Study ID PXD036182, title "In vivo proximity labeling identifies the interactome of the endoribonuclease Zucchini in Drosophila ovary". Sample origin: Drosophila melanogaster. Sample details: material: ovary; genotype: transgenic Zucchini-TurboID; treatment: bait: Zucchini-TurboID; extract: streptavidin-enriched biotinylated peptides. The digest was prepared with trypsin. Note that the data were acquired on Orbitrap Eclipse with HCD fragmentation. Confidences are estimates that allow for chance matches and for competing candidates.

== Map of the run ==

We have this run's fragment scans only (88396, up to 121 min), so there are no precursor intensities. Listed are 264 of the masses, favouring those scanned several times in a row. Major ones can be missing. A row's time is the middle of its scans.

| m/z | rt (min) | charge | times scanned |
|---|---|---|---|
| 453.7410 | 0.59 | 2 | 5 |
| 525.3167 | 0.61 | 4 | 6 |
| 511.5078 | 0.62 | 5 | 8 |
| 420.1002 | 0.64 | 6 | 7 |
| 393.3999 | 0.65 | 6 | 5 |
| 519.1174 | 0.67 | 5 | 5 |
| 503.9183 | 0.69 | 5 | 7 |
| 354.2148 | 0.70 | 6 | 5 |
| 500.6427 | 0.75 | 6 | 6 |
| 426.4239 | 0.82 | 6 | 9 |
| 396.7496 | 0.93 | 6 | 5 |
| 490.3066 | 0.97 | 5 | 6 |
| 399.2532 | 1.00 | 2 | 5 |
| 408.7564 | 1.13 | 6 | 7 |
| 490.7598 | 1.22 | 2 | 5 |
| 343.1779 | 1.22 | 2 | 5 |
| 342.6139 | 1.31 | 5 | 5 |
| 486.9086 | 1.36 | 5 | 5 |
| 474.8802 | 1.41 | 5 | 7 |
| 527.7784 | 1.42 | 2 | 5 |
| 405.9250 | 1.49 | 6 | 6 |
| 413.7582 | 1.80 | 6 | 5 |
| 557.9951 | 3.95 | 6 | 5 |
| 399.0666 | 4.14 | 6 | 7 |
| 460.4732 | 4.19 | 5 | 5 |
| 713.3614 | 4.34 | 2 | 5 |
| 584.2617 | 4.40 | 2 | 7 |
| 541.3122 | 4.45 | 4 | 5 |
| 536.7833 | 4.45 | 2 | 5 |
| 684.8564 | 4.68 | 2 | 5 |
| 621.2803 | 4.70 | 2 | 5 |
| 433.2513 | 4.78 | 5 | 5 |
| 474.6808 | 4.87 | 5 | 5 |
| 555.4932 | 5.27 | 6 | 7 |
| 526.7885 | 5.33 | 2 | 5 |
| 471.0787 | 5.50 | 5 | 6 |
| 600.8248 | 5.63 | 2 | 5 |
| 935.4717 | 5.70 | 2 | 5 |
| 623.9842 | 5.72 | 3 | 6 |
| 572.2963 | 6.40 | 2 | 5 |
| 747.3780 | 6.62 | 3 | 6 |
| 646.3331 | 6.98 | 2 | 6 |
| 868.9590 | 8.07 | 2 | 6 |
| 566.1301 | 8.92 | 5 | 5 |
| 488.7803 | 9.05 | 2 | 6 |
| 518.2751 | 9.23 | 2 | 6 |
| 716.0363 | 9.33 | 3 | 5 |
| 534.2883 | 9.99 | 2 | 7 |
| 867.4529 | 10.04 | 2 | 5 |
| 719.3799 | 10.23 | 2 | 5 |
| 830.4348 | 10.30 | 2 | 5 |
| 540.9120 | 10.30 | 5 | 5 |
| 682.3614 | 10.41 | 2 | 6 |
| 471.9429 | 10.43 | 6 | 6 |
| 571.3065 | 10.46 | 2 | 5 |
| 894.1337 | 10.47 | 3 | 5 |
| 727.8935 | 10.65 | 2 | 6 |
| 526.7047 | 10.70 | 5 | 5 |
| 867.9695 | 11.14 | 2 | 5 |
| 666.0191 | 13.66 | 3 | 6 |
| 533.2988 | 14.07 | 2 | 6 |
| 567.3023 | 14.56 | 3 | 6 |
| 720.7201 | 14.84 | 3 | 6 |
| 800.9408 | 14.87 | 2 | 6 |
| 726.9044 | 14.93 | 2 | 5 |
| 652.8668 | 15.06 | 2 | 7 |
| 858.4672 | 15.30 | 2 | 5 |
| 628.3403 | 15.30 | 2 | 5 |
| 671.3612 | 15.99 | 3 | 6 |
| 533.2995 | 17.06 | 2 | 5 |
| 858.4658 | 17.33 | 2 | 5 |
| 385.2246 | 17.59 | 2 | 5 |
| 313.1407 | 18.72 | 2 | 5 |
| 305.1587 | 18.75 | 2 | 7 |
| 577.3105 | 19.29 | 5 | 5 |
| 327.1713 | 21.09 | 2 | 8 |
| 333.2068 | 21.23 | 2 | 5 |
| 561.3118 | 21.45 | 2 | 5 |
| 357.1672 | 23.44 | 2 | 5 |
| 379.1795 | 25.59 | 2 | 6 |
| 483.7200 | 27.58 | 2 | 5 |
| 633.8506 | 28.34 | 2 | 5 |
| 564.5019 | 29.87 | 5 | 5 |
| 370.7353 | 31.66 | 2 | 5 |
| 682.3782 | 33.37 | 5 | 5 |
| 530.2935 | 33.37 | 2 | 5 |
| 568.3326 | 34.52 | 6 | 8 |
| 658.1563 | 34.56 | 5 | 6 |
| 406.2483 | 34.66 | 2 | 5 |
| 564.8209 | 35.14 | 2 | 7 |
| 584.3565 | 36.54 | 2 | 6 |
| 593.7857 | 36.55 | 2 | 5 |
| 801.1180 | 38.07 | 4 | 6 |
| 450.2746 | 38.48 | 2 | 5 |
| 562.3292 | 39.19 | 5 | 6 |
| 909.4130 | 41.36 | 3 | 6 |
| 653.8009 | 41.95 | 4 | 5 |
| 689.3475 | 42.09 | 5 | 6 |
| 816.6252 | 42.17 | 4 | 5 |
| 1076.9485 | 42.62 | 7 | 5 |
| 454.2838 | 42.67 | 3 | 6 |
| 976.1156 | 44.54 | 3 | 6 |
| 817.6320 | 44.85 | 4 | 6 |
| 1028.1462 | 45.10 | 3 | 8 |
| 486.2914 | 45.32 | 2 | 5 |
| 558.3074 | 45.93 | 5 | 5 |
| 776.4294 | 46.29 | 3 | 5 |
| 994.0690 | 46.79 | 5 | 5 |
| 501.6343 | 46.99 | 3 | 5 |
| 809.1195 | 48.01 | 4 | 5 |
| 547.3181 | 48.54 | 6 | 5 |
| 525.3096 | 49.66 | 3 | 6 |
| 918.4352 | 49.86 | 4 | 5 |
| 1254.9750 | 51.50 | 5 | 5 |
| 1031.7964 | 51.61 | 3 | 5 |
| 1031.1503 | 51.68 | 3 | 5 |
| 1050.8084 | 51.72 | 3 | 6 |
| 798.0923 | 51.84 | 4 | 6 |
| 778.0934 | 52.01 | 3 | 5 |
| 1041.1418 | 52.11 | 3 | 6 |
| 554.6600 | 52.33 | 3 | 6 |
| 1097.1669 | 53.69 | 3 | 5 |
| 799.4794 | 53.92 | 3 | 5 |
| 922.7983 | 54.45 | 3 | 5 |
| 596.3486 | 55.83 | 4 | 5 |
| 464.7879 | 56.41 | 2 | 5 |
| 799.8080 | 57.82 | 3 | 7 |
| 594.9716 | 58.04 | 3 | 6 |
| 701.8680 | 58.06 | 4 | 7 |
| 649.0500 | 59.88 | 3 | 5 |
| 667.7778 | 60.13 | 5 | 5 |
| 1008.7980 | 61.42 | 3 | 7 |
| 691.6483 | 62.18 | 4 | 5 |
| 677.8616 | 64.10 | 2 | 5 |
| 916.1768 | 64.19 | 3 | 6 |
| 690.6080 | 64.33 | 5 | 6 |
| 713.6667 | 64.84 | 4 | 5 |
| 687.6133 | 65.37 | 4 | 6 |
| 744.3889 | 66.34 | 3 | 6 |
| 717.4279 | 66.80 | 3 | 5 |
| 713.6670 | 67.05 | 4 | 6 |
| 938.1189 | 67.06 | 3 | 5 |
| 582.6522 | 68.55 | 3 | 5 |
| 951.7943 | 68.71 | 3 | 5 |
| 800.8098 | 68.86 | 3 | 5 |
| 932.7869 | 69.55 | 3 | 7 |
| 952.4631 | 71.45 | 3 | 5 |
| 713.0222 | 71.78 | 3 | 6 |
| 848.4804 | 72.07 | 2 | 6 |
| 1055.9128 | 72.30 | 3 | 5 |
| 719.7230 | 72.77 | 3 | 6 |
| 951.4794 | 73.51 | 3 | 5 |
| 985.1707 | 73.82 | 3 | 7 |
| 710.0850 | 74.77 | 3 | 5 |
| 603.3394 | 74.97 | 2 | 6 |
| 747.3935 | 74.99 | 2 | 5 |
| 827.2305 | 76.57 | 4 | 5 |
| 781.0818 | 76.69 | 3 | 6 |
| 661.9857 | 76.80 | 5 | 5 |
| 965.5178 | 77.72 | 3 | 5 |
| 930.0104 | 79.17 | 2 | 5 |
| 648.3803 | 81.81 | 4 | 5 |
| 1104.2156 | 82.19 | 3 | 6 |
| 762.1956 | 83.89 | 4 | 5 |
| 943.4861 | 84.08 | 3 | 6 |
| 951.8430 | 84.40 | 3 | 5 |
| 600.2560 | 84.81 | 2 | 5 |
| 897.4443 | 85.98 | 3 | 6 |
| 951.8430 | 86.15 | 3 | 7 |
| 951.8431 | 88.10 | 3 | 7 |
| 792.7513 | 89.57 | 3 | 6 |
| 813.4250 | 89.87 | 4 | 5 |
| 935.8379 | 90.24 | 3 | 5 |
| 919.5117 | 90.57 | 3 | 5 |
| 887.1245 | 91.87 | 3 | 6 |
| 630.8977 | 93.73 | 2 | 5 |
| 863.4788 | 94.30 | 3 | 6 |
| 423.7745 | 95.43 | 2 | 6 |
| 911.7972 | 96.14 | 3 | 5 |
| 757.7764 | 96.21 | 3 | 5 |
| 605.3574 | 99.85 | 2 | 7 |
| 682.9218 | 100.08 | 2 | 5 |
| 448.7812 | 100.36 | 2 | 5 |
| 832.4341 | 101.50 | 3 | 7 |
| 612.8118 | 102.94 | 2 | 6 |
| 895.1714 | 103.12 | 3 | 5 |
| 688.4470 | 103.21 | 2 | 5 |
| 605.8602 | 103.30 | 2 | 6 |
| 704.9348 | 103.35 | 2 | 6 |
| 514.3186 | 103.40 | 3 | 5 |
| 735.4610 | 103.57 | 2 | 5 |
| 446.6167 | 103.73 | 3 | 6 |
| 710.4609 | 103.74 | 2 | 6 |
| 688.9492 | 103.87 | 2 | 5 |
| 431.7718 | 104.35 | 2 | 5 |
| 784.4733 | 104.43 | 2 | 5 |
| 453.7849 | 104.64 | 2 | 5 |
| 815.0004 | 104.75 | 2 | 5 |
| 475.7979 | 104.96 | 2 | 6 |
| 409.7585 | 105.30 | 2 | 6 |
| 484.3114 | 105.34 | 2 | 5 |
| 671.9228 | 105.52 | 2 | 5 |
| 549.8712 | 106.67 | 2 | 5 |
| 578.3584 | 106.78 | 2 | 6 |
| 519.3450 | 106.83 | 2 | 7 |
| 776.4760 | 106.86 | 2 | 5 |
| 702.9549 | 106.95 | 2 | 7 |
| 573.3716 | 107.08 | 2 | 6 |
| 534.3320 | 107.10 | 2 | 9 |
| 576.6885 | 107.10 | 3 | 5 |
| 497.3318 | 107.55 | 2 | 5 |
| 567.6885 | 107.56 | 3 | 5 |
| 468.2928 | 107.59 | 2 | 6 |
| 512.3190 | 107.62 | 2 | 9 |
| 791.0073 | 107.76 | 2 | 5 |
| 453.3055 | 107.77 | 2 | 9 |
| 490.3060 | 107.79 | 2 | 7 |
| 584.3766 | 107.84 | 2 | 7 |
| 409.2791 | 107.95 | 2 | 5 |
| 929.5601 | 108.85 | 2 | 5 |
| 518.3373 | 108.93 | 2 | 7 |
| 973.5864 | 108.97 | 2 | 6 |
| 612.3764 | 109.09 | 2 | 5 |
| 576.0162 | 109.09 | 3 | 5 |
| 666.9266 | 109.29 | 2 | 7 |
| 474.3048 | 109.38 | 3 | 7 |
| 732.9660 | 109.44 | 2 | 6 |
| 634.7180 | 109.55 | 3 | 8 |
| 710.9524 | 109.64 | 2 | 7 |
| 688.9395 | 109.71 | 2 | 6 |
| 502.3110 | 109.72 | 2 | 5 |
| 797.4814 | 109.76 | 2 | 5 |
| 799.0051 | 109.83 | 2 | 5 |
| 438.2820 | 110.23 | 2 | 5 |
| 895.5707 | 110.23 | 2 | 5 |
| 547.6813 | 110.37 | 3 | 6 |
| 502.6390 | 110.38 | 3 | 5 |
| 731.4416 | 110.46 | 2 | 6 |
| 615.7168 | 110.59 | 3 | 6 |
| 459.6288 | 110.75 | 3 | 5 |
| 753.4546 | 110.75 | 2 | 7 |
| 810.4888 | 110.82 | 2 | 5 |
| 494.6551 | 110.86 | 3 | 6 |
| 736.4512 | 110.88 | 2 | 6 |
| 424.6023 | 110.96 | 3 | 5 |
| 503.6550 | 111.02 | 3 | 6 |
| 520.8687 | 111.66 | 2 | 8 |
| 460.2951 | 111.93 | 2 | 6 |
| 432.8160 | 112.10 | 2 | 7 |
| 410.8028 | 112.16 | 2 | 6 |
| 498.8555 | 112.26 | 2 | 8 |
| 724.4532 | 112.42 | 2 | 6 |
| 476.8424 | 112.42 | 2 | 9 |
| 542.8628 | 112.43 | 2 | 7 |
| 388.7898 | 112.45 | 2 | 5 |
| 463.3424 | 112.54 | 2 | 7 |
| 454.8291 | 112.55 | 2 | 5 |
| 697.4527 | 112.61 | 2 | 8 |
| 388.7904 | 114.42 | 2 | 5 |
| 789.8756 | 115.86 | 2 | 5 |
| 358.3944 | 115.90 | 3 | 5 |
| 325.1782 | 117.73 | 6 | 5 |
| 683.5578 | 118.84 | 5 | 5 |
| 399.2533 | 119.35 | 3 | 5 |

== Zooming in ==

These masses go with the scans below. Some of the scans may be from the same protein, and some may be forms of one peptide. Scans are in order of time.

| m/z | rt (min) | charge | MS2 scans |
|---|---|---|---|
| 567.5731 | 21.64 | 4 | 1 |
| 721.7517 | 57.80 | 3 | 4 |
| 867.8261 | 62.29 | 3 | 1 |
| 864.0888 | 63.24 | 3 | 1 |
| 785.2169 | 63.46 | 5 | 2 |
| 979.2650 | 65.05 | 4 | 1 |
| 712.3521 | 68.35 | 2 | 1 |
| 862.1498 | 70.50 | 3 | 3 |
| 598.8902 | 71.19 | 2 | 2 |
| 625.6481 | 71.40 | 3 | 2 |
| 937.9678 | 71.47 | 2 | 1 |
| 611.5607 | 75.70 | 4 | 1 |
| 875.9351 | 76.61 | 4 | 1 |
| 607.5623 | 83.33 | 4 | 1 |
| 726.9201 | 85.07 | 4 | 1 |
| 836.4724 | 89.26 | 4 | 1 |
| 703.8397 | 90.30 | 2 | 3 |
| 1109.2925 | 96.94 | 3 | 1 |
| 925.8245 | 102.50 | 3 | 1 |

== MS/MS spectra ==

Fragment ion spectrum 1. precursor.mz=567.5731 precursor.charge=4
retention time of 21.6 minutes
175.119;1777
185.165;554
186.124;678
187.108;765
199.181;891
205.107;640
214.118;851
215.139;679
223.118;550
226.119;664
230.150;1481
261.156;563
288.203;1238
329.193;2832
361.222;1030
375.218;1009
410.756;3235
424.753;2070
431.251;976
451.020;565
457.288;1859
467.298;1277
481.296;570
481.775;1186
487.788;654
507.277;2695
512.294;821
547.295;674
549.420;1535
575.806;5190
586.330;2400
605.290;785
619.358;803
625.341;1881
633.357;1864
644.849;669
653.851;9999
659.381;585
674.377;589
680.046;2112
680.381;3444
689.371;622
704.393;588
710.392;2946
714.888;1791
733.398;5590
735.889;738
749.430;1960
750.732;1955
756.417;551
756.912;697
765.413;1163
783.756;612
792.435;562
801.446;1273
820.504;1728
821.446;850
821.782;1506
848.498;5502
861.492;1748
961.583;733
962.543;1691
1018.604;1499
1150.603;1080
Peptide matches:
* TKTRVYVIGVGMTKFEKPGR (99%)
From: propanoyl-CoA C-acyltransferase (Dmel\CG17597, Q9VJ44)
Marked peaks: y12++ = 653.851, y6+ = 733.398, b7+ = 848.498, y10++ = 575.806, y18+++ 13C = 680.381, y13++ = 710.392, y3+ = 329.193, y5+ = 586.330, y18+++ = 680.046, b7++ = 424.753, b6+ = 749.430, y11++ = 625.341, y4+ = 457.288, y1+ = 175.119, y7+ = 861.492, a7+ = 820.504, y8+ = 962.543, b9+ = 1018.604, b2+ = 230.150, y8++ = 481.775, y10+ = 1150.603, b6++ = 375.218, y7++ = 431.251, int GVG = 214.118, b14+++ = 512.294, b8+ = 961.583, y9++ = 547.295, b8++ = 481.296

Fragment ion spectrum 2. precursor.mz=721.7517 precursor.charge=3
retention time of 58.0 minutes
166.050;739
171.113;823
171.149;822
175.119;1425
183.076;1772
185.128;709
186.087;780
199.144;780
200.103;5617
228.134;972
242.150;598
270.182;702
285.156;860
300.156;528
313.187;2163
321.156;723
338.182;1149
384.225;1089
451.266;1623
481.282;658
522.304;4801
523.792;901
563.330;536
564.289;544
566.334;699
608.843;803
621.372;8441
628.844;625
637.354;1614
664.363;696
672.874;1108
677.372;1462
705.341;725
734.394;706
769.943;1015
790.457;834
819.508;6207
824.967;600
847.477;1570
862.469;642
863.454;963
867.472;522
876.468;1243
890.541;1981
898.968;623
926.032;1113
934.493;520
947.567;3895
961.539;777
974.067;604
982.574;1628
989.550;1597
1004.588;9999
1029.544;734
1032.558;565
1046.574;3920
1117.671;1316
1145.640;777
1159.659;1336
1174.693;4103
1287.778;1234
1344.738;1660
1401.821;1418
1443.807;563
Peptide matches:
* AQLALQHNLGLGGAVVVALYR (99%)
From: propanoyl-CoA C-acyltransferase (Dmel\CG17597, Q9VJ44)
Marked peaks: y10+ = 1004.588, y5+ = 621.372, y7+ = 819.508, b2+ = 200.103, y4+ = 522.304, y12+ = 1174.693, b10+ = 1046.574, y9+ = 947.567, b3+ = 313.187, y8+ = 890.541, b2-NH3+ = 183.076, b14+ = 1344.738, y19++ = 982.574, y3+ = 451.266, b13++ = 637.354, b9+ = 989.550, y1+ = 175.119, y14+ = 1401.821, b11+ = 1159.659, y11+ = 1117.671, b8+ = 876.468, y13+ = 1287.778, y2+ = 338.182, y18++ = 926.032, b14++ = 672.874, b4+ = 384.225, y15++ = 769.943, int NL = 228.134, b10++ = 523.792, int NLG = 285.156, int LG = 171.113, int VV-CO = 171.149, b12++ = 608.843, int VV = 199.144, int GGA = 186.087, b10-NH3+ = 1029.544, y2-NH3+ = 321.156, int LA = 185.128, int AVV = 270.182, b14-NH3++ = 664.363, b13-NH3++ = 628.844, y19-NH3++ = 974.067, int QL = 242.150, b15+ = 1443.807

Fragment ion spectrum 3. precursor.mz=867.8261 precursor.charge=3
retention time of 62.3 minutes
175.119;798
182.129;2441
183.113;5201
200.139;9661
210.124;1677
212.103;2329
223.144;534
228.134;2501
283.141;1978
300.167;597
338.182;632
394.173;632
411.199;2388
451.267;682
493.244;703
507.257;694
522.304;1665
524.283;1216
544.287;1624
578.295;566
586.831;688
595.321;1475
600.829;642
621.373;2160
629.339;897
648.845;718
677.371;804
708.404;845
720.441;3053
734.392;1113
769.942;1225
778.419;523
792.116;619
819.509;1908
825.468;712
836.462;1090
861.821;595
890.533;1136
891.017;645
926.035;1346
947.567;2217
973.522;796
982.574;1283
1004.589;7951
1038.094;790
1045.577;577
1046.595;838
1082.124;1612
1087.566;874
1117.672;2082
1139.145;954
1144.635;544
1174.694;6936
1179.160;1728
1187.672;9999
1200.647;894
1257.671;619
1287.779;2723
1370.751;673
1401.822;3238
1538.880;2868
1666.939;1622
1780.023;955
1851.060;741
Compared with scan 2, the neutral mass is about 438.22 Da heavier. The peaks in common include scan 2's y10+, y11+, y12+, y13+, y14+, y15++, y18++ and y19++.
Peptide matches:
* QVPNAQLALQHNLGLGGAVVVALYR (99%)
From: propanoyl-CoA C-acyltransferase (Dmel\CG17597, Q9VJ44)
Marked peaks: y23++ = 1187.672, a2+ = 200.139, y10+ = 1004.589, y12+ = 1174.694, y14+ = 1401.822, y6+ = 720.441, y15+ = 1538.880, y13+ = 1287.779, b2+ = 228.134, int PNAQ = 411.199, int PN = 212.103, y9+ = 947.567, y5+ = 621.373, y11+ = 1117.672, int PNA = 283.141, y7+ = 819.509, y23-NH3++ = 1179.160, b2-H2O+ = 210.124, y4+ = 522.304, y16+ = 1666.939, y21++ = 1082.124, int PNAQLA = 595.321, y18++ = 926.035, y19++ = 982.574, y15++ = 769.942, int PNAQL = 524.283, y17+ = 1780.023, y22++ = 1139.145, b11+ = 1200.647, y1+ = 175.119, y20-NH3++ = 1038.094, y18+ = 1851.060, b12-H2O++ = 648.845, y16-NH3++ = 825.468, b5-NH3+ = 493.244, y3+ = 451.267, b11++ = 600.829, y2+ = 338.182, y23+++ = 792.116, precursor-H2O+++ = 861.821, b10-H2O+ = 1045.577

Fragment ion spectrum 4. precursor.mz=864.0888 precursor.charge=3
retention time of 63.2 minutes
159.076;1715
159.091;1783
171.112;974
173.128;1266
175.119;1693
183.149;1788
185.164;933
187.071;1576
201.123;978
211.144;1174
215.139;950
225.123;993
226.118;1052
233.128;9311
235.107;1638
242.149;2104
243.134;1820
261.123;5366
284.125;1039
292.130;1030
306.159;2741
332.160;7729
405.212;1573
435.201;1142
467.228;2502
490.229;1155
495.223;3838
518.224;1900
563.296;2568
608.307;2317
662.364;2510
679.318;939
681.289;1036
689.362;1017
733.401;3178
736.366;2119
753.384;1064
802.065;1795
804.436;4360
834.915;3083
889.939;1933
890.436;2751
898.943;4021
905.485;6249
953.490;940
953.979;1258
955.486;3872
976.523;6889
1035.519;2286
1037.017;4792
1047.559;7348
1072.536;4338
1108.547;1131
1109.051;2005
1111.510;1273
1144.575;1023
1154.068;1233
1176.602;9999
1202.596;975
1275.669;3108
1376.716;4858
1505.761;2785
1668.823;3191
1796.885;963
Peptide matches:
* GEPYAYIQYETVEAATAAVKEMR (99%)
From: RNA-binding protein spenito (nito, Q7KMJ6)
Marked peaks: y11+ = 1176.602, int PY-CO = 233.128, int PYA = 332.160, y10+ = 1047.559, y9+ = 976.523, y8+ = 905.485, int PY = 261.123, y13+ = 1376.716, y18++ = 1037.017, y7+ = 804.436, y19++ = 1072.536, y16++ = 898.943, y17++ = 955.486, int PYAY = 495.223, y15+ = 1668.823, y6+ = 733.401, y12+ = 1275.669, y15++ = 834.915, y14+ = 1505.761, y16-NH3++ = 890.436, y2+ = 306.159, y4+ = 563.296, y5+ = 662.364, int PYAYI = 608.307, int PYAYIQ = 736.366, int IQ = 242.149, y16-H2O++ = 889.939, b5+ = 518.224, y21+++ = 802.065, a2+ = 159.076, y1+ = 175.119, int YA = 235.107, b2+ = 187.071, int YIQ = 405.212, int TV-CO = 173.128, y20++ = 1154.068, a5+ = 490.229, y3+ = 435.201, y14++ = 753.384, b3+ = 284.125, b6+ = 681.289, int QY = 292.130, int TV = 201.123, y21++ = 1202.596, int AV = 171.112, y16+ = 1796.885

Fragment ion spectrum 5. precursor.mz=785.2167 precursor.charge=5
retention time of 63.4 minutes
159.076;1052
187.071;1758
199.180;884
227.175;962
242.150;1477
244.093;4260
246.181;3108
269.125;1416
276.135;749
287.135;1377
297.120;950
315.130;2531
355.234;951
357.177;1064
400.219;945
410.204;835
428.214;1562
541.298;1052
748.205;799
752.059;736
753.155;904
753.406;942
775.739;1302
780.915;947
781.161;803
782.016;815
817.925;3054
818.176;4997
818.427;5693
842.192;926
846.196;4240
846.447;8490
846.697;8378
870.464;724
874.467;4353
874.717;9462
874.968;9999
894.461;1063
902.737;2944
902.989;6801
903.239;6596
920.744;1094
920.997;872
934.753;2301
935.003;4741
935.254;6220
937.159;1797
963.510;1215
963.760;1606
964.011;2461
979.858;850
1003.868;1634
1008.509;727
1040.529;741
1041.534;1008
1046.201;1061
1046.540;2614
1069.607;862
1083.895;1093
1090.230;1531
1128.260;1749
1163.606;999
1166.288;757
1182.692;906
Peptide matches: not identified

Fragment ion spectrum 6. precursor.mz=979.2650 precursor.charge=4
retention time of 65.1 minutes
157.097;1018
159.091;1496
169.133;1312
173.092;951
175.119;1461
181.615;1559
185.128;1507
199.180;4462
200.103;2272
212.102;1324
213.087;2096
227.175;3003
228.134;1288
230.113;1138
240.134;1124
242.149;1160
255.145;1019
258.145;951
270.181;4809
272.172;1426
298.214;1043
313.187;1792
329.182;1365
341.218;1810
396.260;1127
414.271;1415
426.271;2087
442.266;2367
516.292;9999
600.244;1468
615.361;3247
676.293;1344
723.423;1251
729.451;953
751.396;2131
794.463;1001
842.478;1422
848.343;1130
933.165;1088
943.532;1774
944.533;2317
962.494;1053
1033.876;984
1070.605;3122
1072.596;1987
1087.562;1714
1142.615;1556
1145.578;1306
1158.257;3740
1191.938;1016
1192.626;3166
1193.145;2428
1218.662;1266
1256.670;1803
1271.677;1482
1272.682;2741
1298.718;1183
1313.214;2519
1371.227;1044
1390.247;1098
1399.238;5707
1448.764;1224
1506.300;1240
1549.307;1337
Peptide matches:
* GVLATPDYSNVGDLQTLNMKLRNDLDLYANVVHVR (90%)
From: Isocitric dehydrogenase subunit beta (Idh3b, Q9VD58)
Marked peaks: y24++ = 1399.238, b3+ = 270.181, y30+++ = 1158.257, y9+ = 1070.605, y22++ = 1313.214, b5+ = 442.266, b4+ = 341.218, y21++ = 1256.670, int NVV = 313.187, y28+++ = 1087.562, y1+ = 175.119, a5+ = 414.271, int TLN = 329.182, int PDYSNV = 676.293, y27++ = 1549.307, y6+ = 723.423, y25++ = 1448.764, y11+ = 1298.718, y24-H2O++ = 1390.247, y24+++ = 933.165, b2+ = 157.097, y31+++ = 1191.938, y7+ = 794.463

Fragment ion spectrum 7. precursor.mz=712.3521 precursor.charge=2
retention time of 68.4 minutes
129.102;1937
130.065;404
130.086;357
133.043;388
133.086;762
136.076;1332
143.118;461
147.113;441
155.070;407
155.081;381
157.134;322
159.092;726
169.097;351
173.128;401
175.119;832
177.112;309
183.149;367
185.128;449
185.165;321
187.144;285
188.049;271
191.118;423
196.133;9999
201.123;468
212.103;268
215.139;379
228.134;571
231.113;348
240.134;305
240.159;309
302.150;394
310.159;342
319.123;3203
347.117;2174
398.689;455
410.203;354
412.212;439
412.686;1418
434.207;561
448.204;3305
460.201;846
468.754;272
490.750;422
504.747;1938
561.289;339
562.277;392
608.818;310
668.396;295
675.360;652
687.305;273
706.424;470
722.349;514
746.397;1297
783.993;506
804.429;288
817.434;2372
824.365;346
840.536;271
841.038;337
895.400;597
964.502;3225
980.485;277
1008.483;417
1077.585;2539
Peptide matches:
* C(cam)WLFAALNC(cam)IR (99%)
From: Bleomycin hydrolase (Dmel\CG1440, X2JEJ0)
Marked peaks: y8+ = 964.502, a2+ = 319.123, y9+ = 1077.585, y7+ = 817.434, b2+ = 347.117, y6+ = 746.397, b3+ = 460.201, y1+ = 175.119, imm(W) = 159.092, y5+ = 675.360, y4+ = 562.277, a1+ = 133.043

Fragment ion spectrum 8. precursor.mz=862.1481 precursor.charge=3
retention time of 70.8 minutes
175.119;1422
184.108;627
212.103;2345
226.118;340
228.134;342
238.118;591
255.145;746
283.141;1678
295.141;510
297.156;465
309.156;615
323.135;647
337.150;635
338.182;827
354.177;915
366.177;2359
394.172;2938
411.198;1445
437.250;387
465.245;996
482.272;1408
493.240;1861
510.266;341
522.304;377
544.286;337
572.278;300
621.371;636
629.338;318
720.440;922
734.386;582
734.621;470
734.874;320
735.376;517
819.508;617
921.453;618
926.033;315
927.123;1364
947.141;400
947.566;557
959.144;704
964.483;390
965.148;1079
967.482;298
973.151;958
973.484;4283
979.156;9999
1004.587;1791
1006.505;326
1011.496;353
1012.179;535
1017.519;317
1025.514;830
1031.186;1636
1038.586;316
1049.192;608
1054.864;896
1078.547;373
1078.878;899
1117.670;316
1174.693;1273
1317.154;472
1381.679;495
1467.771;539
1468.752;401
Against scan 3, this peptide measures about 17.03 Da lighter. The peaks in common include that scan's y5+, y6+, y7+, y9+, y10+, y11+, y12+ and y18++.
Peptide matches:
* (pyro)-QVPNAQLALQHNLGLGGAVVVALYR (99%)
From: propanoyl-CoA C-acyltransferase (Dmel\CG17597, Q9VJ44)
Marked peaks: b5+ = 493.240, y10+ = 1004.587, y1+ = 175.119, y12+ = 1174.693, a5+ = 465.245, y6+ = 720.440, y2+ = 338.182, y5+ = 621.371, y7+ = 819.508, b7+ = 734.386, y9+ = 947.566, b14+ = 1467.771, y4+ = 522.304, y11+ = 1117.670, y18++ = 926.033

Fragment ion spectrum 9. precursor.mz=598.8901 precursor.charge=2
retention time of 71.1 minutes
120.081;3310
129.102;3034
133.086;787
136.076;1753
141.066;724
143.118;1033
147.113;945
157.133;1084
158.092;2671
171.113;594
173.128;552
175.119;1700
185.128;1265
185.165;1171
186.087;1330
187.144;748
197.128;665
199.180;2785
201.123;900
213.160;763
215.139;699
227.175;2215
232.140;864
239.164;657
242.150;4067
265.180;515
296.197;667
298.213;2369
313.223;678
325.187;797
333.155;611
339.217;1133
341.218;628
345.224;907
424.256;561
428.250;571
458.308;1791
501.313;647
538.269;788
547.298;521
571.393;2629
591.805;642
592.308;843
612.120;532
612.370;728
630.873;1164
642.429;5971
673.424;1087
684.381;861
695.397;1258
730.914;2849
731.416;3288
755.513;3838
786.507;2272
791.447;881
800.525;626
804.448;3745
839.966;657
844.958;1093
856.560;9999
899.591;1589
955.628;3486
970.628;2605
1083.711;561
Peptide matches:
* AGIVTLAILIGR (99%)
From: UbiA prenyltransferase domain-containing protein 1 homolog (heix, Q9V3R8)
Marked peaks: y8+ = 856.560, y6+ = 642.429, b3+ = 242.150, y7+ = 755.513, y9+ = 955.628, y1-NH3+ = 158.092, y5+ = 571.393, int LAI = 298.213, y4+ = 458.308, y1+ = 175.119, y3+ = 345.224, y2+ = 232.140, a4+ = 313.223, b4+ = 341.218, b5-H2O+ = 424.256

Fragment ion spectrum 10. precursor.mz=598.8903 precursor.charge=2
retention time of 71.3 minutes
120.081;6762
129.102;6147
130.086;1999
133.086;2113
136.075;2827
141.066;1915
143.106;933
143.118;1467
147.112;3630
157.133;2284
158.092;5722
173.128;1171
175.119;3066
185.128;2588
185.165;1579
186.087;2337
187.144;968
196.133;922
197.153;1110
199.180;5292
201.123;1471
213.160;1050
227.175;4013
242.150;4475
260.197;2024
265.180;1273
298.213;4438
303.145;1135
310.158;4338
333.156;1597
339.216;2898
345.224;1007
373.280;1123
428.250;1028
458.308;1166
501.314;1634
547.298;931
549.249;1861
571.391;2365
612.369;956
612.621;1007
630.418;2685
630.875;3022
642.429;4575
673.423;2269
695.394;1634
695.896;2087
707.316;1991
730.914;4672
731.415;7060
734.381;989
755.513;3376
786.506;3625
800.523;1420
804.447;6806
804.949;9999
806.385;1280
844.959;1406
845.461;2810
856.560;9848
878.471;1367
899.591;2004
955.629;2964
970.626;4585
Same precursor as scan 9 and at about the same time. Shared peaks include that scan's y1+, y3+, y4+, y5+, y6+, y7+, y8+ and y9+.
Peptide matches:
* AGIVTLAILIGR (99%)
From: UbiA prenyltransferase domain-containing protein 1 homolog (heix, Q9V3R8)
Marked peaks: y8+ = 856.560, y1-NH3+ = 158.092, y6+ = 642.429, b3+ = 242.150, int LAI = 298.213, y7+ = 755.513, y1+ = 175.119, y9+ = 955.629, y5+ = 571.391, y4+ = 458.308, y3+ = 345.224

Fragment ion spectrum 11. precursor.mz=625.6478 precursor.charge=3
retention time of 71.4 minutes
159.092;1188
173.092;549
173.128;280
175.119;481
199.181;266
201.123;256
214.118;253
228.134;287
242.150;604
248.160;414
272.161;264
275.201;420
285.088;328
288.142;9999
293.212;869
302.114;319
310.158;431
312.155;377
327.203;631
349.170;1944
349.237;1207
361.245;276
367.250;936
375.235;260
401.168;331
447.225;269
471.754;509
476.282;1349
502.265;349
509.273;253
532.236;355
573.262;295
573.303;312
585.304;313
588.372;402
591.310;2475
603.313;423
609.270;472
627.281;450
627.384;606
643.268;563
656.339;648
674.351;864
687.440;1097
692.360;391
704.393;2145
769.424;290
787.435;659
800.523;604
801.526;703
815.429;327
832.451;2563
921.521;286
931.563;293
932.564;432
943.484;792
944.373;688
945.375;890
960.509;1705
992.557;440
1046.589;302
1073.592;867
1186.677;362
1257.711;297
Peptide matches:
* PTSDGGQWDMLVNLITK (90%)
From: Bleomycin hydrolase (Dmel\CG1440, X2JEJ0)
Marked peaks: imm(W) = 159.092, y6+ = 687.440, b9+ = 944.373, y7+ = 800.523, b7+ = 643.268, y2+ = 248.160, y5+ = 588.372, b4+ = 401.168, y9+ = 1046.589, y8+ = 931.563, y3+ = 361.245

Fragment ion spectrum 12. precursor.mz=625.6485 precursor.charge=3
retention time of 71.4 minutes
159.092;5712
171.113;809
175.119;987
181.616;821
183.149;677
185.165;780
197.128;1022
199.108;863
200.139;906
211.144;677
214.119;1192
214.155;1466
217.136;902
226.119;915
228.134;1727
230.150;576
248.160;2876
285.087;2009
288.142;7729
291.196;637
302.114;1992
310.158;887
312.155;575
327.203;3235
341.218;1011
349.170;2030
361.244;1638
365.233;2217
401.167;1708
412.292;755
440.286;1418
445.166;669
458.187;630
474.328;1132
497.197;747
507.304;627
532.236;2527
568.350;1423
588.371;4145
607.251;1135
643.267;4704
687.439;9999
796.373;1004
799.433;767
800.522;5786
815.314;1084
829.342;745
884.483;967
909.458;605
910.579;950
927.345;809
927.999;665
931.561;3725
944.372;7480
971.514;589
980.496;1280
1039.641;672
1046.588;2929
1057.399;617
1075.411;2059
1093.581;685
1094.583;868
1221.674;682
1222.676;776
Same precursor as scan 11 and at about the same time. The peaks in common include scan 11's b9+, y2+, y3+, y5+, y6+, y7+, y8+ and y9+.
Peptide matches:
* PTSDGGQWDMLVNLITK (99%)
From: Bleomycin hydrolase (Dmel\CG1440, X2JEJ0)
Marked peaks: y6+ = 687.439, b9+ = 944.372, y7+ = 800.522, imm(W) = 159.092, b7+ = 643.267, y5+ = 588.371, y8+ = 931.561, int LVN = 327.203, y9+ = 1046.588, y2+ = 248.160, b10+ = 1075.411, int WD = 302.114, int NL = 228.134, b4+ = 401.167, y3+ = 361.244, int LVNL = 440.286, int VN = 214.119, y4+ = 474.328, int NLI = 341.218, int NL-CO = 200.139, b2+ = 199.108, a2+ = 171.113, b9-NH3+ = 927.345, b6-H2O+ = 497.197, b8+ = 829.342, b5+ = 458.187, b10-H2O+ = 1057.399, y2-H2O+ = 230.150

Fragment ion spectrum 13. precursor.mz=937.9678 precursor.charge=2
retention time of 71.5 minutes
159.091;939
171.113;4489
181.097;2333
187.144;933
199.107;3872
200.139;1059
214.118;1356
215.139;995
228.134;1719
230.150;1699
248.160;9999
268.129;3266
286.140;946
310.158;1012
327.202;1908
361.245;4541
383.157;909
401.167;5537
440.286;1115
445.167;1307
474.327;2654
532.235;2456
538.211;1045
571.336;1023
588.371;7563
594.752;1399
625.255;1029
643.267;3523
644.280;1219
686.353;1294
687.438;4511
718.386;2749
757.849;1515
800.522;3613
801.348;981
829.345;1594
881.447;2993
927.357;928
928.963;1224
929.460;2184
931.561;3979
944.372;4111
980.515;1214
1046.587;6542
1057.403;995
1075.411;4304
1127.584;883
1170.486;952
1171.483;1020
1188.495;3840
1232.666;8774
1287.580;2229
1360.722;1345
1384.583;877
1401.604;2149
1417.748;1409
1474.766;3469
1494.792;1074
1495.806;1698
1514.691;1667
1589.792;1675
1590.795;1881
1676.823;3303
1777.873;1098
The same neutral mass as scan 11, in a different charge state and at about the same time. The peaks in common include scan 11's b9+, y2+, y3+, y5+, y6+, y7+, y8+ and y9+.
Peptide matches:
* PTSDGGQWDMLVNLITK (99%)
From: Bleomycin hydrolase (Dmel\CG1440, X2JEJ0)
Marked peaks: y2+ = 248.160, y10+ = 1232.666, y5+ = 588.371, y9+ = 1046.587, b4+ = 401.167, y3+ = 361.245, y6+ = 687.438, a2+ = 171.113, b10+ = 1075.411, b9+ = 944.372, y8+ = 931.561, b2+ = 199.107, b11+ = 1188.495, y7+ = 800.522, b7+ = 643.267, y13+ = 1474.766, y15+ = 1676.823, b3-H2O+ = 268.129, y4+ = 474.327, b2-H2O+ = 181.097, precursor-NH3++ = 929.460, b13+ = 1401.604, int LVN = 327.202, y14+ 13C = 1590.795, int NL = 228.134, y2-H2O+ = 230.150, y14+ = 1589.792, b14+ = 1514.691, b8+ = 829.345, y12+ = 1417.748, int VN = 214.118, y11+ = 1360.722, precursor-H2O++ = 928.963, int LVNL = 440.286, y16+ = 1777.873, int NL-CO = 200.139, b7-H2O+ = 625.255, b11-H2O+ 13C = 1171.483, int IT = 215.139, b10-H2O+ = 1057.403, a8+ = 801.348, b11-H2O+ = 1170.486, b3+ = 286.140, imm(W) = 159.091, int IT-CO = 187.144, b4-H2O+ = 383.157, b13-NH3+ = 1384.583

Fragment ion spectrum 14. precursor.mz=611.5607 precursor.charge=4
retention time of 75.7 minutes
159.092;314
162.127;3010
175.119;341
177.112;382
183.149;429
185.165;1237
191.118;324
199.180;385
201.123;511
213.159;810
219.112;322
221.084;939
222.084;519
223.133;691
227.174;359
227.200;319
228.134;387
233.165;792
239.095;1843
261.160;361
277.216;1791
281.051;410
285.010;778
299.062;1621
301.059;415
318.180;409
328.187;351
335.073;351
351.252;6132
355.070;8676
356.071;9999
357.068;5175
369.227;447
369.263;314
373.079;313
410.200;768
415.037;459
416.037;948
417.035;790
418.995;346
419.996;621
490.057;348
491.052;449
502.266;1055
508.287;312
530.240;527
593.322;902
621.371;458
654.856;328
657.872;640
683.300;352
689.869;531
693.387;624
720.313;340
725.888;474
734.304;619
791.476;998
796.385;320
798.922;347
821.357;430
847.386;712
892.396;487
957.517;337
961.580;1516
Peptide matches:
* SSGRC(cam)WLFAALNC(cam)IRLPFM(ox)K (60%)
From: Bleomycin hydrolase (Dmel\CG1440, X2JEJ0), if the peptide is right
Marked peaks: b7+ = 847.386, y11-CH4SO++ = 657.872, b6+ = 734.304, y11++ = 689.869, y13++ = 798.922, imm(W) = 159.092

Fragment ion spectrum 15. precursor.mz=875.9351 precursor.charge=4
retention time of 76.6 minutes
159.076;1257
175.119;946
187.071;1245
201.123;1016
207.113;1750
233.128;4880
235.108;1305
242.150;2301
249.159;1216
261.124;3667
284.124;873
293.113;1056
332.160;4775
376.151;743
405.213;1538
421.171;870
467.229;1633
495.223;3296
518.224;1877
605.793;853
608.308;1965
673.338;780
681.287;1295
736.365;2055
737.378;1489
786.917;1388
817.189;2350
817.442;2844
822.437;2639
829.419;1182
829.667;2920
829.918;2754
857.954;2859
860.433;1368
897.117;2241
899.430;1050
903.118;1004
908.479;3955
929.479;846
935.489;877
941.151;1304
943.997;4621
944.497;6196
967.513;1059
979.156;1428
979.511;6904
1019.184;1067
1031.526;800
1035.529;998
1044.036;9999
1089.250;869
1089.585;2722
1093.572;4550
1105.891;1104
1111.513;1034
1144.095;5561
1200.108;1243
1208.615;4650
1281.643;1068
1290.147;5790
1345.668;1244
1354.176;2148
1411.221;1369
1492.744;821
Against scan 4, the neutral mass is about 910.47 Da heavier. Recurring here: scan 4's b2+, b3+, b5+, b6+ and y1+. Shifted by that mass, divided by the ion's charge: scan 4's y3+ to 1345.668 (y12+ here), y14++ to 1208.615 (y23++ here), y15++ to 1290.147 (y24++ here), y16++ to 1354.176 (y25++ here).
Peptide matches:
* GEPYAYIQYETVEAATAAVKEMRGFPLGGPER (99%)
From: RNA-binding protein spenito (nito, Q7KMJ6)
Marked peaks: y20++ = 1044.036, y19++ = 979.511, y18++ 13C = 944.497, y24++ = 1290.147, y22++ = 1144.095, int PY-CO = 233.128, int PYA = 332.160, y23++ = 1208.615, y18++ = 943.997, y21++ = 1093.572, y17++ = 908.479, int PY = 261.124, int PYAY = 495.223, y30++++ 13C = 829.667, y16++ = 857.954, y30++++ 13C2 = 829.918, y15++ = 822.437, int IQ = 242.150, y25++ = 1354.176, int PYAYIQ = 736.365, int PYAYI = 608.308, b5+ = 518.224, int YA-CO = 207.113, int YIQ = 405.213, y13++ = 737.378, y14++ = 786.917, y24+++ = 860.433, int YA = 235.108, b6+ = 681.287, a2+ = 159.076, b2+ = 187.071, y12+ = 1345.668, y23-NH3++ = 1200.108, y30++++ = 829.419, y24-NH3++ = 1281.643, int YE = 293.113, int TV = 201.123, y25+++ = 903.118, y20-NH3++ = 1035.529, y1+ = 175.119, y18-NH3++ = 935.489, b3+ = 284.124, int QYE = 421.171, y9+ = 929.479, y12++ = 673.338

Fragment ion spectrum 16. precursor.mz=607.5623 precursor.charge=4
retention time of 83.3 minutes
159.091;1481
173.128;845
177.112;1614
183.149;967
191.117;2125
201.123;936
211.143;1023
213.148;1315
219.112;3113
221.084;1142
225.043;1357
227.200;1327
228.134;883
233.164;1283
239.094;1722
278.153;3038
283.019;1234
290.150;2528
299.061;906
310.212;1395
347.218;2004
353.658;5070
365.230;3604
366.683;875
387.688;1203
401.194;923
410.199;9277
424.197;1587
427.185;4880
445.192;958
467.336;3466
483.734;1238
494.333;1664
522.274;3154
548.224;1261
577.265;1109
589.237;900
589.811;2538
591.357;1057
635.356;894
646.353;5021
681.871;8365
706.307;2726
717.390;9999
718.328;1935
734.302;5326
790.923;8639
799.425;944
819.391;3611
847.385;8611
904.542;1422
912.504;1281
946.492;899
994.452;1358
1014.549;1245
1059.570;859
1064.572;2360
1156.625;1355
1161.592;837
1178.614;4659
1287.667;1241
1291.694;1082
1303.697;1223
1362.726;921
Peptide matches:
* SSGRC(cam)WLFAALNC(cam)IRLPFMK (99%)
From: Bleomycin hydrolase (Dmel\CG1440, X2JEJ0)
Marked peaks: y12++ = 717.390, y13++ = 790.923, b7+ = 847.385, y11++ = 681.871, b6+ = 734.302, y10++ = 646.353, y9+ = 1178.614, a7+ = 819.391, y4+ = 522.274, int FA = 219.112, y2+ = 278.153, a6+ = 706.307, y9++ = 589.811, int FAA = 290.150, y8+ = 1064.572, int FA-CO = 191.117, b7++ = 424.197, imm(W) = 159.091, y7+ = 904.542, b8+ = 994.452, b5+ = 548.224, y10+ = 1291.694, int LP = 211.143, int LP-CO = 183.149, y11+ = 1362.726, y5+ = 635.356, int LN = 228.134, y9-NH3+ = 1161.592

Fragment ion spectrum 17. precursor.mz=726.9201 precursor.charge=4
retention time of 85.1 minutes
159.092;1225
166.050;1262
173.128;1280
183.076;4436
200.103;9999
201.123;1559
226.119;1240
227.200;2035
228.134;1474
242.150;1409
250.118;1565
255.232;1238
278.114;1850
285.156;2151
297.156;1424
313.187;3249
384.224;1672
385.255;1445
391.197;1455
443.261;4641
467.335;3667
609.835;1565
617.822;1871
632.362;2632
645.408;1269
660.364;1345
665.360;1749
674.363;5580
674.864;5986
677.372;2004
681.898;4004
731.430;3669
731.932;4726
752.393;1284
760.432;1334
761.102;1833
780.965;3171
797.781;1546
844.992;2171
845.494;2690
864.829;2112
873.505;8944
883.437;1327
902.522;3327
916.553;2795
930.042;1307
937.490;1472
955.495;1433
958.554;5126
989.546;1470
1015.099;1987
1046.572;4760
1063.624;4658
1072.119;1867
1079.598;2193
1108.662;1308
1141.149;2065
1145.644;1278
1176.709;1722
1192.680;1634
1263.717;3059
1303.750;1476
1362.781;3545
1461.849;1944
Against scan 2, the neutral mass is about 741.42 Da heavier. The peaks in common include that scan's b2+, b3+, b4+, b9+ and b10+. Moved by the same mass: that scan's y2+ to 1079.598 (y10+ here), y3+ to 1192.680 (y11+ here), y4+ to 1263.717 (y12+ here), y5+ to 1362.781 (y13+ here).
Peptide matches:
* AQLALQHNLGLGGAVVVALYRLGFPGAAK (99%)
From: propanoyl-CoA C-acyltransferase (Dmel\CG17597, Q9VJ44)
Marked peaks: b2+ = 200.103, y18++ = 873.505, y20++ = 958.554, b10+ = 1046.572, y14++ 13C = 731.932, y5+ = 443.261, b2-NH3+ = 183.076, y13++ = 681.898, y14++ = 731.430, y13+ = 1362.781, y27+++ = 902.522, b3+ = 313.187, y15++ = 780.965, y12+ = 1263.717, y17++ 13C = 845.494, y12++ = 632.362, y10+ = 1079.598, y17++ = 844.992, int NLG = 285.156, y26+++ = 864.829, y21++ = 1015.099, y14+ = 1461.849, y22++ = 1072.119, b4+ = 384.224, y11+ = 1192.680, y2-NH3+ = 201.123, int NL = 228.134, b9+ = 989.546, int PGAA = 297.156, int QL = 242.150, y8+ = 760.432, y19++ = 930.042, int PGA = 226.119

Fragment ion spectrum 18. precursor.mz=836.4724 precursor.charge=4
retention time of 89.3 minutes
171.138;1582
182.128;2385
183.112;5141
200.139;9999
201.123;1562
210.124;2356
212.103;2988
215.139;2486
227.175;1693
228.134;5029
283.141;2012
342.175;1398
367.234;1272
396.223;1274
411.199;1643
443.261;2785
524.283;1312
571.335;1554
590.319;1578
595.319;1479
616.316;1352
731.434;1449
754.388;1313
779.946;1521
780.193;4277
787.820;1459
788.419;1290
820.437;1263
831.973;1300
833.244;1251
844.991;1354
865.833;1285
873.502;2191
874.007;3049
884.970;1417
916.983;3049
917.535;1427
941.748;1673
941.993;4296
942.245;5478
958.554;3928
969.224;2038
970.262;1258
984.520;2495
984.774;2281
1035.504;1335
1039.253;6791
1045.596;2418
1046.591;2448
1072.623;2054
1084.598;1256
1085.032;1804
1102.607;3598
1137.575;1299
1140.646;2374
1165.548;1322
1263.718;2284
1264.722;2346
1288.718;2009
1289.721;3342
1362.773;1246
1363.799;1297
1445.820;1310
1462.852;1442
Compared with scan 17, this peptide measures about 438.21 Da heavier. Shared peaks include scan 17's y5+, y12+, y13+, y14++, y17++, y18++ and y20++.
Peptide matches:
* QVPNAQLALQHNLGLGGAVVVALYRLGFPGAAK (90%)
From: propanoyl-CoA C-acyltransferase (Dmel\CG17597, Q9VJ44)
Marked peaks: a2+ = 200.139, y31+++ = 1039.253, b2+ = 228.134, y20++ = 958.554, y18++ 13C = 874.007, y5+ = 443.261, y23++ = 1140.646, b2-H2O+ = 210.124, y12+ 13C = 1264.722, y12+ = 1263.718, y18++ = 873.502, int PNA = 283.141, int PNAQ = 411.199, y6+ = 590.319, y2-NH3+ = 201.123, int PNAQLA = 595.319, y14++ = 731.434, y17++ = 844.991, int PNAQL = 524.283, precursor-H2O++++ = 831.973, y13+ = 1362.773

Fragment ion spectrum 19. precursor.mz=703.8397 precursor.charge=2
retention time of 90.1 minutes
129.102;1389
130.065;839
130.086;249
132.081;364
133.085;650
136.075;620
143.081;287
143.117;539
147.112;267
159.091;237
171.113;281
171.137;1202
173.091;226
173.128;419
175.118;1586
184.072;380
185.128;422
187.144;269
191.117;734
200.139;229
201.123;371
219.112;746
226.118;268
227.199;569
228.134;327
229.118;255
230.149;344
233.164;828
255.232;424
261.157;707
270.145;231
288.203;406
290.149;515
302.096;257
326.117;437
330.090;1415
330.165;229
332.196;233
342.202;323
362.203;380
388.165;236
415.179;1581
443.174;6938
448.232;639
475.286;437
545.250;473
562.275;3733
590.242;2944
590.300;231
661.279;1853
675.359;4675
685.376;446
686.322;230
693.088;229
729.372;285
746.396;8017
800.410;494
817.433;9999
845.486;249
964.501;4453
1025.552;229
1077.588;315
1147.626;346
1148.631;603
Compared with scan 7, the neutral mass is about 17.02 Da lighter. Shared peaks include scan 7's y1+, y4+, y5+, y6+, y7+, y8+ and y9+. Moved by the same mass: that scan's b2+ to 330.090, b3+ to 443.174.
Peptide matches:
* C(pyrocam)WLFAALNC(cam)IR (75%)
From: Bleomycin hydrolase (Dmel\CG1440, X2JEJ0), if the peptide is right
Marked peaks: y7+ = 817.433, y6+ = 746.396, b3+ = 443.174, y5+ = 675.359, y8+ = 964.501, y4+ = 562.275, b4+ = 590.242, b5+ = 661.279, y1+ = 175.118, a3+ = 415.179, b2+ = 330.090, int LF-CO = 233.164, int FA = 219.112, int FA-CO = 191.117, int LF = 261.157, y3+ = 448.232, int FAA = 290.149, y7-NH3+ = 800.410, y4-NH3+ = 545.250, int AL = 185.128, y2+ = 288.203, int LN = 228.134, y9+ = 1077.588, int AA = 143.081, y6-NH3+ = 729.372, a2+ = 302.096, imm(W) = 159.091, int LNC(cam) = 388.165, int LFA = 332.196, int LN-CO = 200.139

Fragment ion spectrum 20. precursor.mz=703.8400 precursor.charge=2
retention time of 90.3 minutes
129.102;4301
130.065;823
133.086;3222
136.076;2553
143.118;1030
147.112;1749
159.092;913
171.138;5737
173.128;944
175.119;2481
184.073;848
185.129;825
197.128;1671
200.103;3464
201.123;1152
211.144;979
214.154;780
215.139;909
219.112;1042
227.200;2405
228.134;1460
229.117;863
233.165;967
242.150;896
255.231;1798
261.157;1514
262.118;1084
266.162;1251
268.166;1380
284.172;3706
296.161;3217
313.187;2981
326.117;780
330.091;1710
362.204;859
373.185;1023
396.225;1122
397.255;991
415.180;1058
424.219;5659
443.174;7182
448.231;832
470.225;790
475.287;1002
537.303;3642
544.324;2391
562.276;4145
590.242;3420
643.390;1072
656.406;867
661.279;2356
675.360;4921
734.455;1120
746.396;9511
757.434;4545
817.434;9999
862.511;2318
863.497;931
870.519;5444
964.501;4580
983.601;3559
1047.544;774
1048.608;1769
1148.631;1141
Relative to scan 7, this peptide measures about 17.02 Da lighter. The peaks in common include scan 7's y1+, y4+, y5+, y6+, y7+ and y8+. Shifted by that mass: that scan's b2+ to 330.091, b3+ to 443.174.
Peptide matches:
* C(pyrocam)WLFAALNC(cam)IR (75%)
From: Bleomycin hydrolase (Dmel\CG1440, X2JEJ0), if the peptide is right
Marked peaks: y7+ = 817.434, y6+ = 746.396, b3+ = 443.174, y5+ = 675.360, y8+ = 964.501, y4+ = 562.276, b4+ = 590.242, y1+ = 175.119, b5+ = 661.279, b2+ = 330.091, a3+ = 415.180, imm(W) = 159.092, y3+ = 448.231

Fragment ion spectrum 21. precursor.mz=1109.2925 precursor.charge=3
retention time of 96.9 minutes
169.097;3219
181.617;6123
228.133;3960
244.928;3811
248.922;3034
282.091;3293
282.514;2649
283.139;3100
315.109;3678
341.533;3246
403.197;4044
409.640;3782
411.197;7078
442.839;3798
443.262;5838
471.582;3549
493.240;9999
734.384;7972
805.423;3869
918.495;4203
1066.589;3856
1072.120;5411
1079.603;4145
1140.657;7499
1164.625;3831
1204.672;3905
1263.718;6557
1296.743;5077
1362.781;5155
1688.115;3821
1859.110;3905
Relative to scan 18, this peptide measures about 17.00 Da lighter. The peaks in common include scan 18's y5+, y12+, y13+ and y23++.
Peptide matches:
* (pyro)-QVPNAQLALQHNLGLGGAVVVALYRLGFPGAAK (90%)
From: propanoyl-CoA C-acyltransferase (Dmel\CG17597, Q9VJ44)
Marked peaks: b5+ = 493.240, b7+ = 734.384, y23++ = 1140.657, int PNAQ = 411.197, y12+ = 1263.718, y5+ = 443.262, y22++ = 1072.120, y13+ = 1362.781, y26++ = 1296.743, b9+ = 918.495, y10+ = 1079.603, int NL = 228.133, y24++ = 1204.672, y19+ = 1859.110, b8+ = 805.423, int PNA = 283.139

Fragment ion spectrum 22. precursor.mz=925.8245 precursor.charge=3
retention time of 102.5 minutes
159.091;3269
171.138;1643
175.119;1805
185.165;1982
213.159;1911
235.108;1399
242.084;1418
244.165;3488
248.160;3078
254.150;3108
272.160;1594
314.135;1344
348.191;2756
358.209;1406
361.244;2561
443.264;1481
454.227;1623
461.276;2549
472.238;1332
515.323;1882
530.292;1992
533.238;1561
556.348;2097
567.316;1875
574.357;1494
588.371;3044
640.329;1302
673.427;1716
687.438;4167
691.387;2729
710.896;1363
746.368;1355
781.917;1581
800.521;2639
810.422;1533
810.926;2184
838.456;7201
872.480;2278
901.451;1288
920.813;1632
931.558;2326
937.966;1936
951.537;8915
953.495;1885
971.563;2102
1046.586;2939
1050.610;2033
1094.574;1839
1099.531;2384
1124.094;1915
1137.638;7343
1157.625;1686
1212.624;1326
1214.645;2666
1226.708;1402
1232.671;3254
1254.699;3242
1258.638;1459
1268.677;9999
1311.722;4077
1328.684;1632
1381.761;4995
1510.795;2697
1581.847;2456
Against scan 12, the neutral mass is about 900.53 Da heavier. Shared peaks include that scan's y2+, y3+, y5+, y6+, y7+, y8+ and y9+.
Peptide matches:
* LVSFLLLDPTSDGGQWDMLVNLITK (90%)
From: Bleomycin hydrolase (Dmel\CG1440, X2JEJ0)
Marked peaks: y6+ = 687.438, imm(W) = 159.091, y10+ = 1232.671, y2+ = 248.160, y5+ = 588.371, y9+ = 1046.586, int SFL = 348.191, y7+ = 800.521, y3+ = 361.244, int SFLL = 461.276, y8+ = 931.558, a2+ = 185.165, y17++ = 937.966, b2+ = 213.159, b6+ = 673.427, int DPT = 314.135

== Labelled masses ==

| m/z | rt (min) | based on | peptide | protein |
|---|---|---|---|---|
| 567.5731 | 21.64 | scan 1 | TKTRVYVIGVGMTKFEKPGR | propanoyl-CoA C-acyltransferase (Q9VJ44) |
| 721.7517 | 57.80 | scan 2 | AQLALQHNLGLGGAVVVALYR | propanoyl-CoA C-acyltransferase (Q9VJ44) |
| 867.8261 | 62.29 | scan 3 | QVPNAQLALQHNLGLGGAVVVALYR | propanoyl-CoA C-acyltransferase (Q9VJ44) |
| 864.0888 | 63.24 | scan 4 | GEPYAYIQYETVEAATAAVKEMR | nito |
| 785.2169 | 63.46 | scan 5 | unknown | - |
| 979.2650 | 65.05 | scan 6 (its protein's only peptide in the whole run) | GVLATPDYSNVGDLQTLNMKLRNDLDLYANVVHVR | Idh3b (rests on one peptide) |
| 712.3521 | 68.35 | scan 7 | C(cam)WLFAALNC(cam)IR | Bleomycin hydrolase (X2JEJ0) |
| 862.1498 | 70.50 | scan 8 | (pyro)-QVPNAQLALQHNLGLGGAVVVALYR | propanoyl-CoA C-acyltransferase (Q9VJ44) |
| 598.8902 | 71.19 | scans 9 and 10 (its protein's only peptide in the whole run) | AGIVTLAILIGR | heix (rests on one peptide) |
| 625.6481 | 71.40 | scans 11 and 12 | PTSDGGQWDMLVNLITK | Bleomycin hydrolase (X2JEJ0) |
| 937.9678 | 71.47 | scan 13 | PTSDGGQWDMLVNLITK | Bleomycin hydrolase (X2JEJ0) |
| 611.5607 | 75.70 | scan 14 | SSGRC(cam)WLFAALNC(cam)IRLPFM(ox)K (uncertain) | Bleomycin hydrolase (X2JEJ0), if the peptide is right |
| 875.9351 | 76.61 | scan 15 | GEPYAYIQYETVEAATAAVKEMRGFPLGGPER | nito |
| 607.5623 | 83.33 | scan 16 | SSGRC(cam)WLFAALNC(cam)IRLPFMK | Bleomycin hydrolase (X2JEJ0) |
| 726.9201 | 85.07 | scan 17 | AQLALQHNLGLGGAVVVALYRLGFPGAAK | propanoyl-CoA C-acyltransferase (Q9VJ44) |
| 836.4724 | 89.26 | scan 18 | QVPNAQLALQHNLGLGGAVVVALYRLGFPGAAK | propanoyl-CoA C-acyltransferase (Q9VJ44) |
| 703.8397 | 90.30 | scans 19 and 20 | C(pyrocam)WLFAALNC(cam)IR (uncertain) | Bleomycin hydrolase (X2JEJ0), if the peptide is right |
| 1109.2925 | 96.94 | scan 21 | (pyro)-QVPNAQLALQHNLGLGGAVVVALYRLGFPGAAK | propanoyl-CoA C-acyltransferase (Q9VJ44) |
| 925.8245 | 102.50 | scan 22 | LVSFLLLDPTSDGGQWDMLVNLITK | Bleomycin hydrolase (X2JEJ0) |

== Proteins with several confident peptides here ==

- Scans 1, 2, 3, 8, 17, 18 and 21: 5 peptides of propanoyl-CoA C-acyltransferase (Dmel\CG17597, Q9VJ44). These scans cover residues 2-21 and 372-404 of its 407 residues.
- Scans 4 and 15: 2 peptides of RNA-binding protein spenito (nito, Q7KMJ6). These scans cover residues 429-460 of its 793 residues.
- Scans 7, 11, 12, 13, 16 and 22: 4 peptides of Bleomycin hydrolase (Dmel\CG1440, X2JEJ0). These scans cover residues 166-185 and 229-253 of its 551 residues. Scans 14, 19 and 20 may belong here too.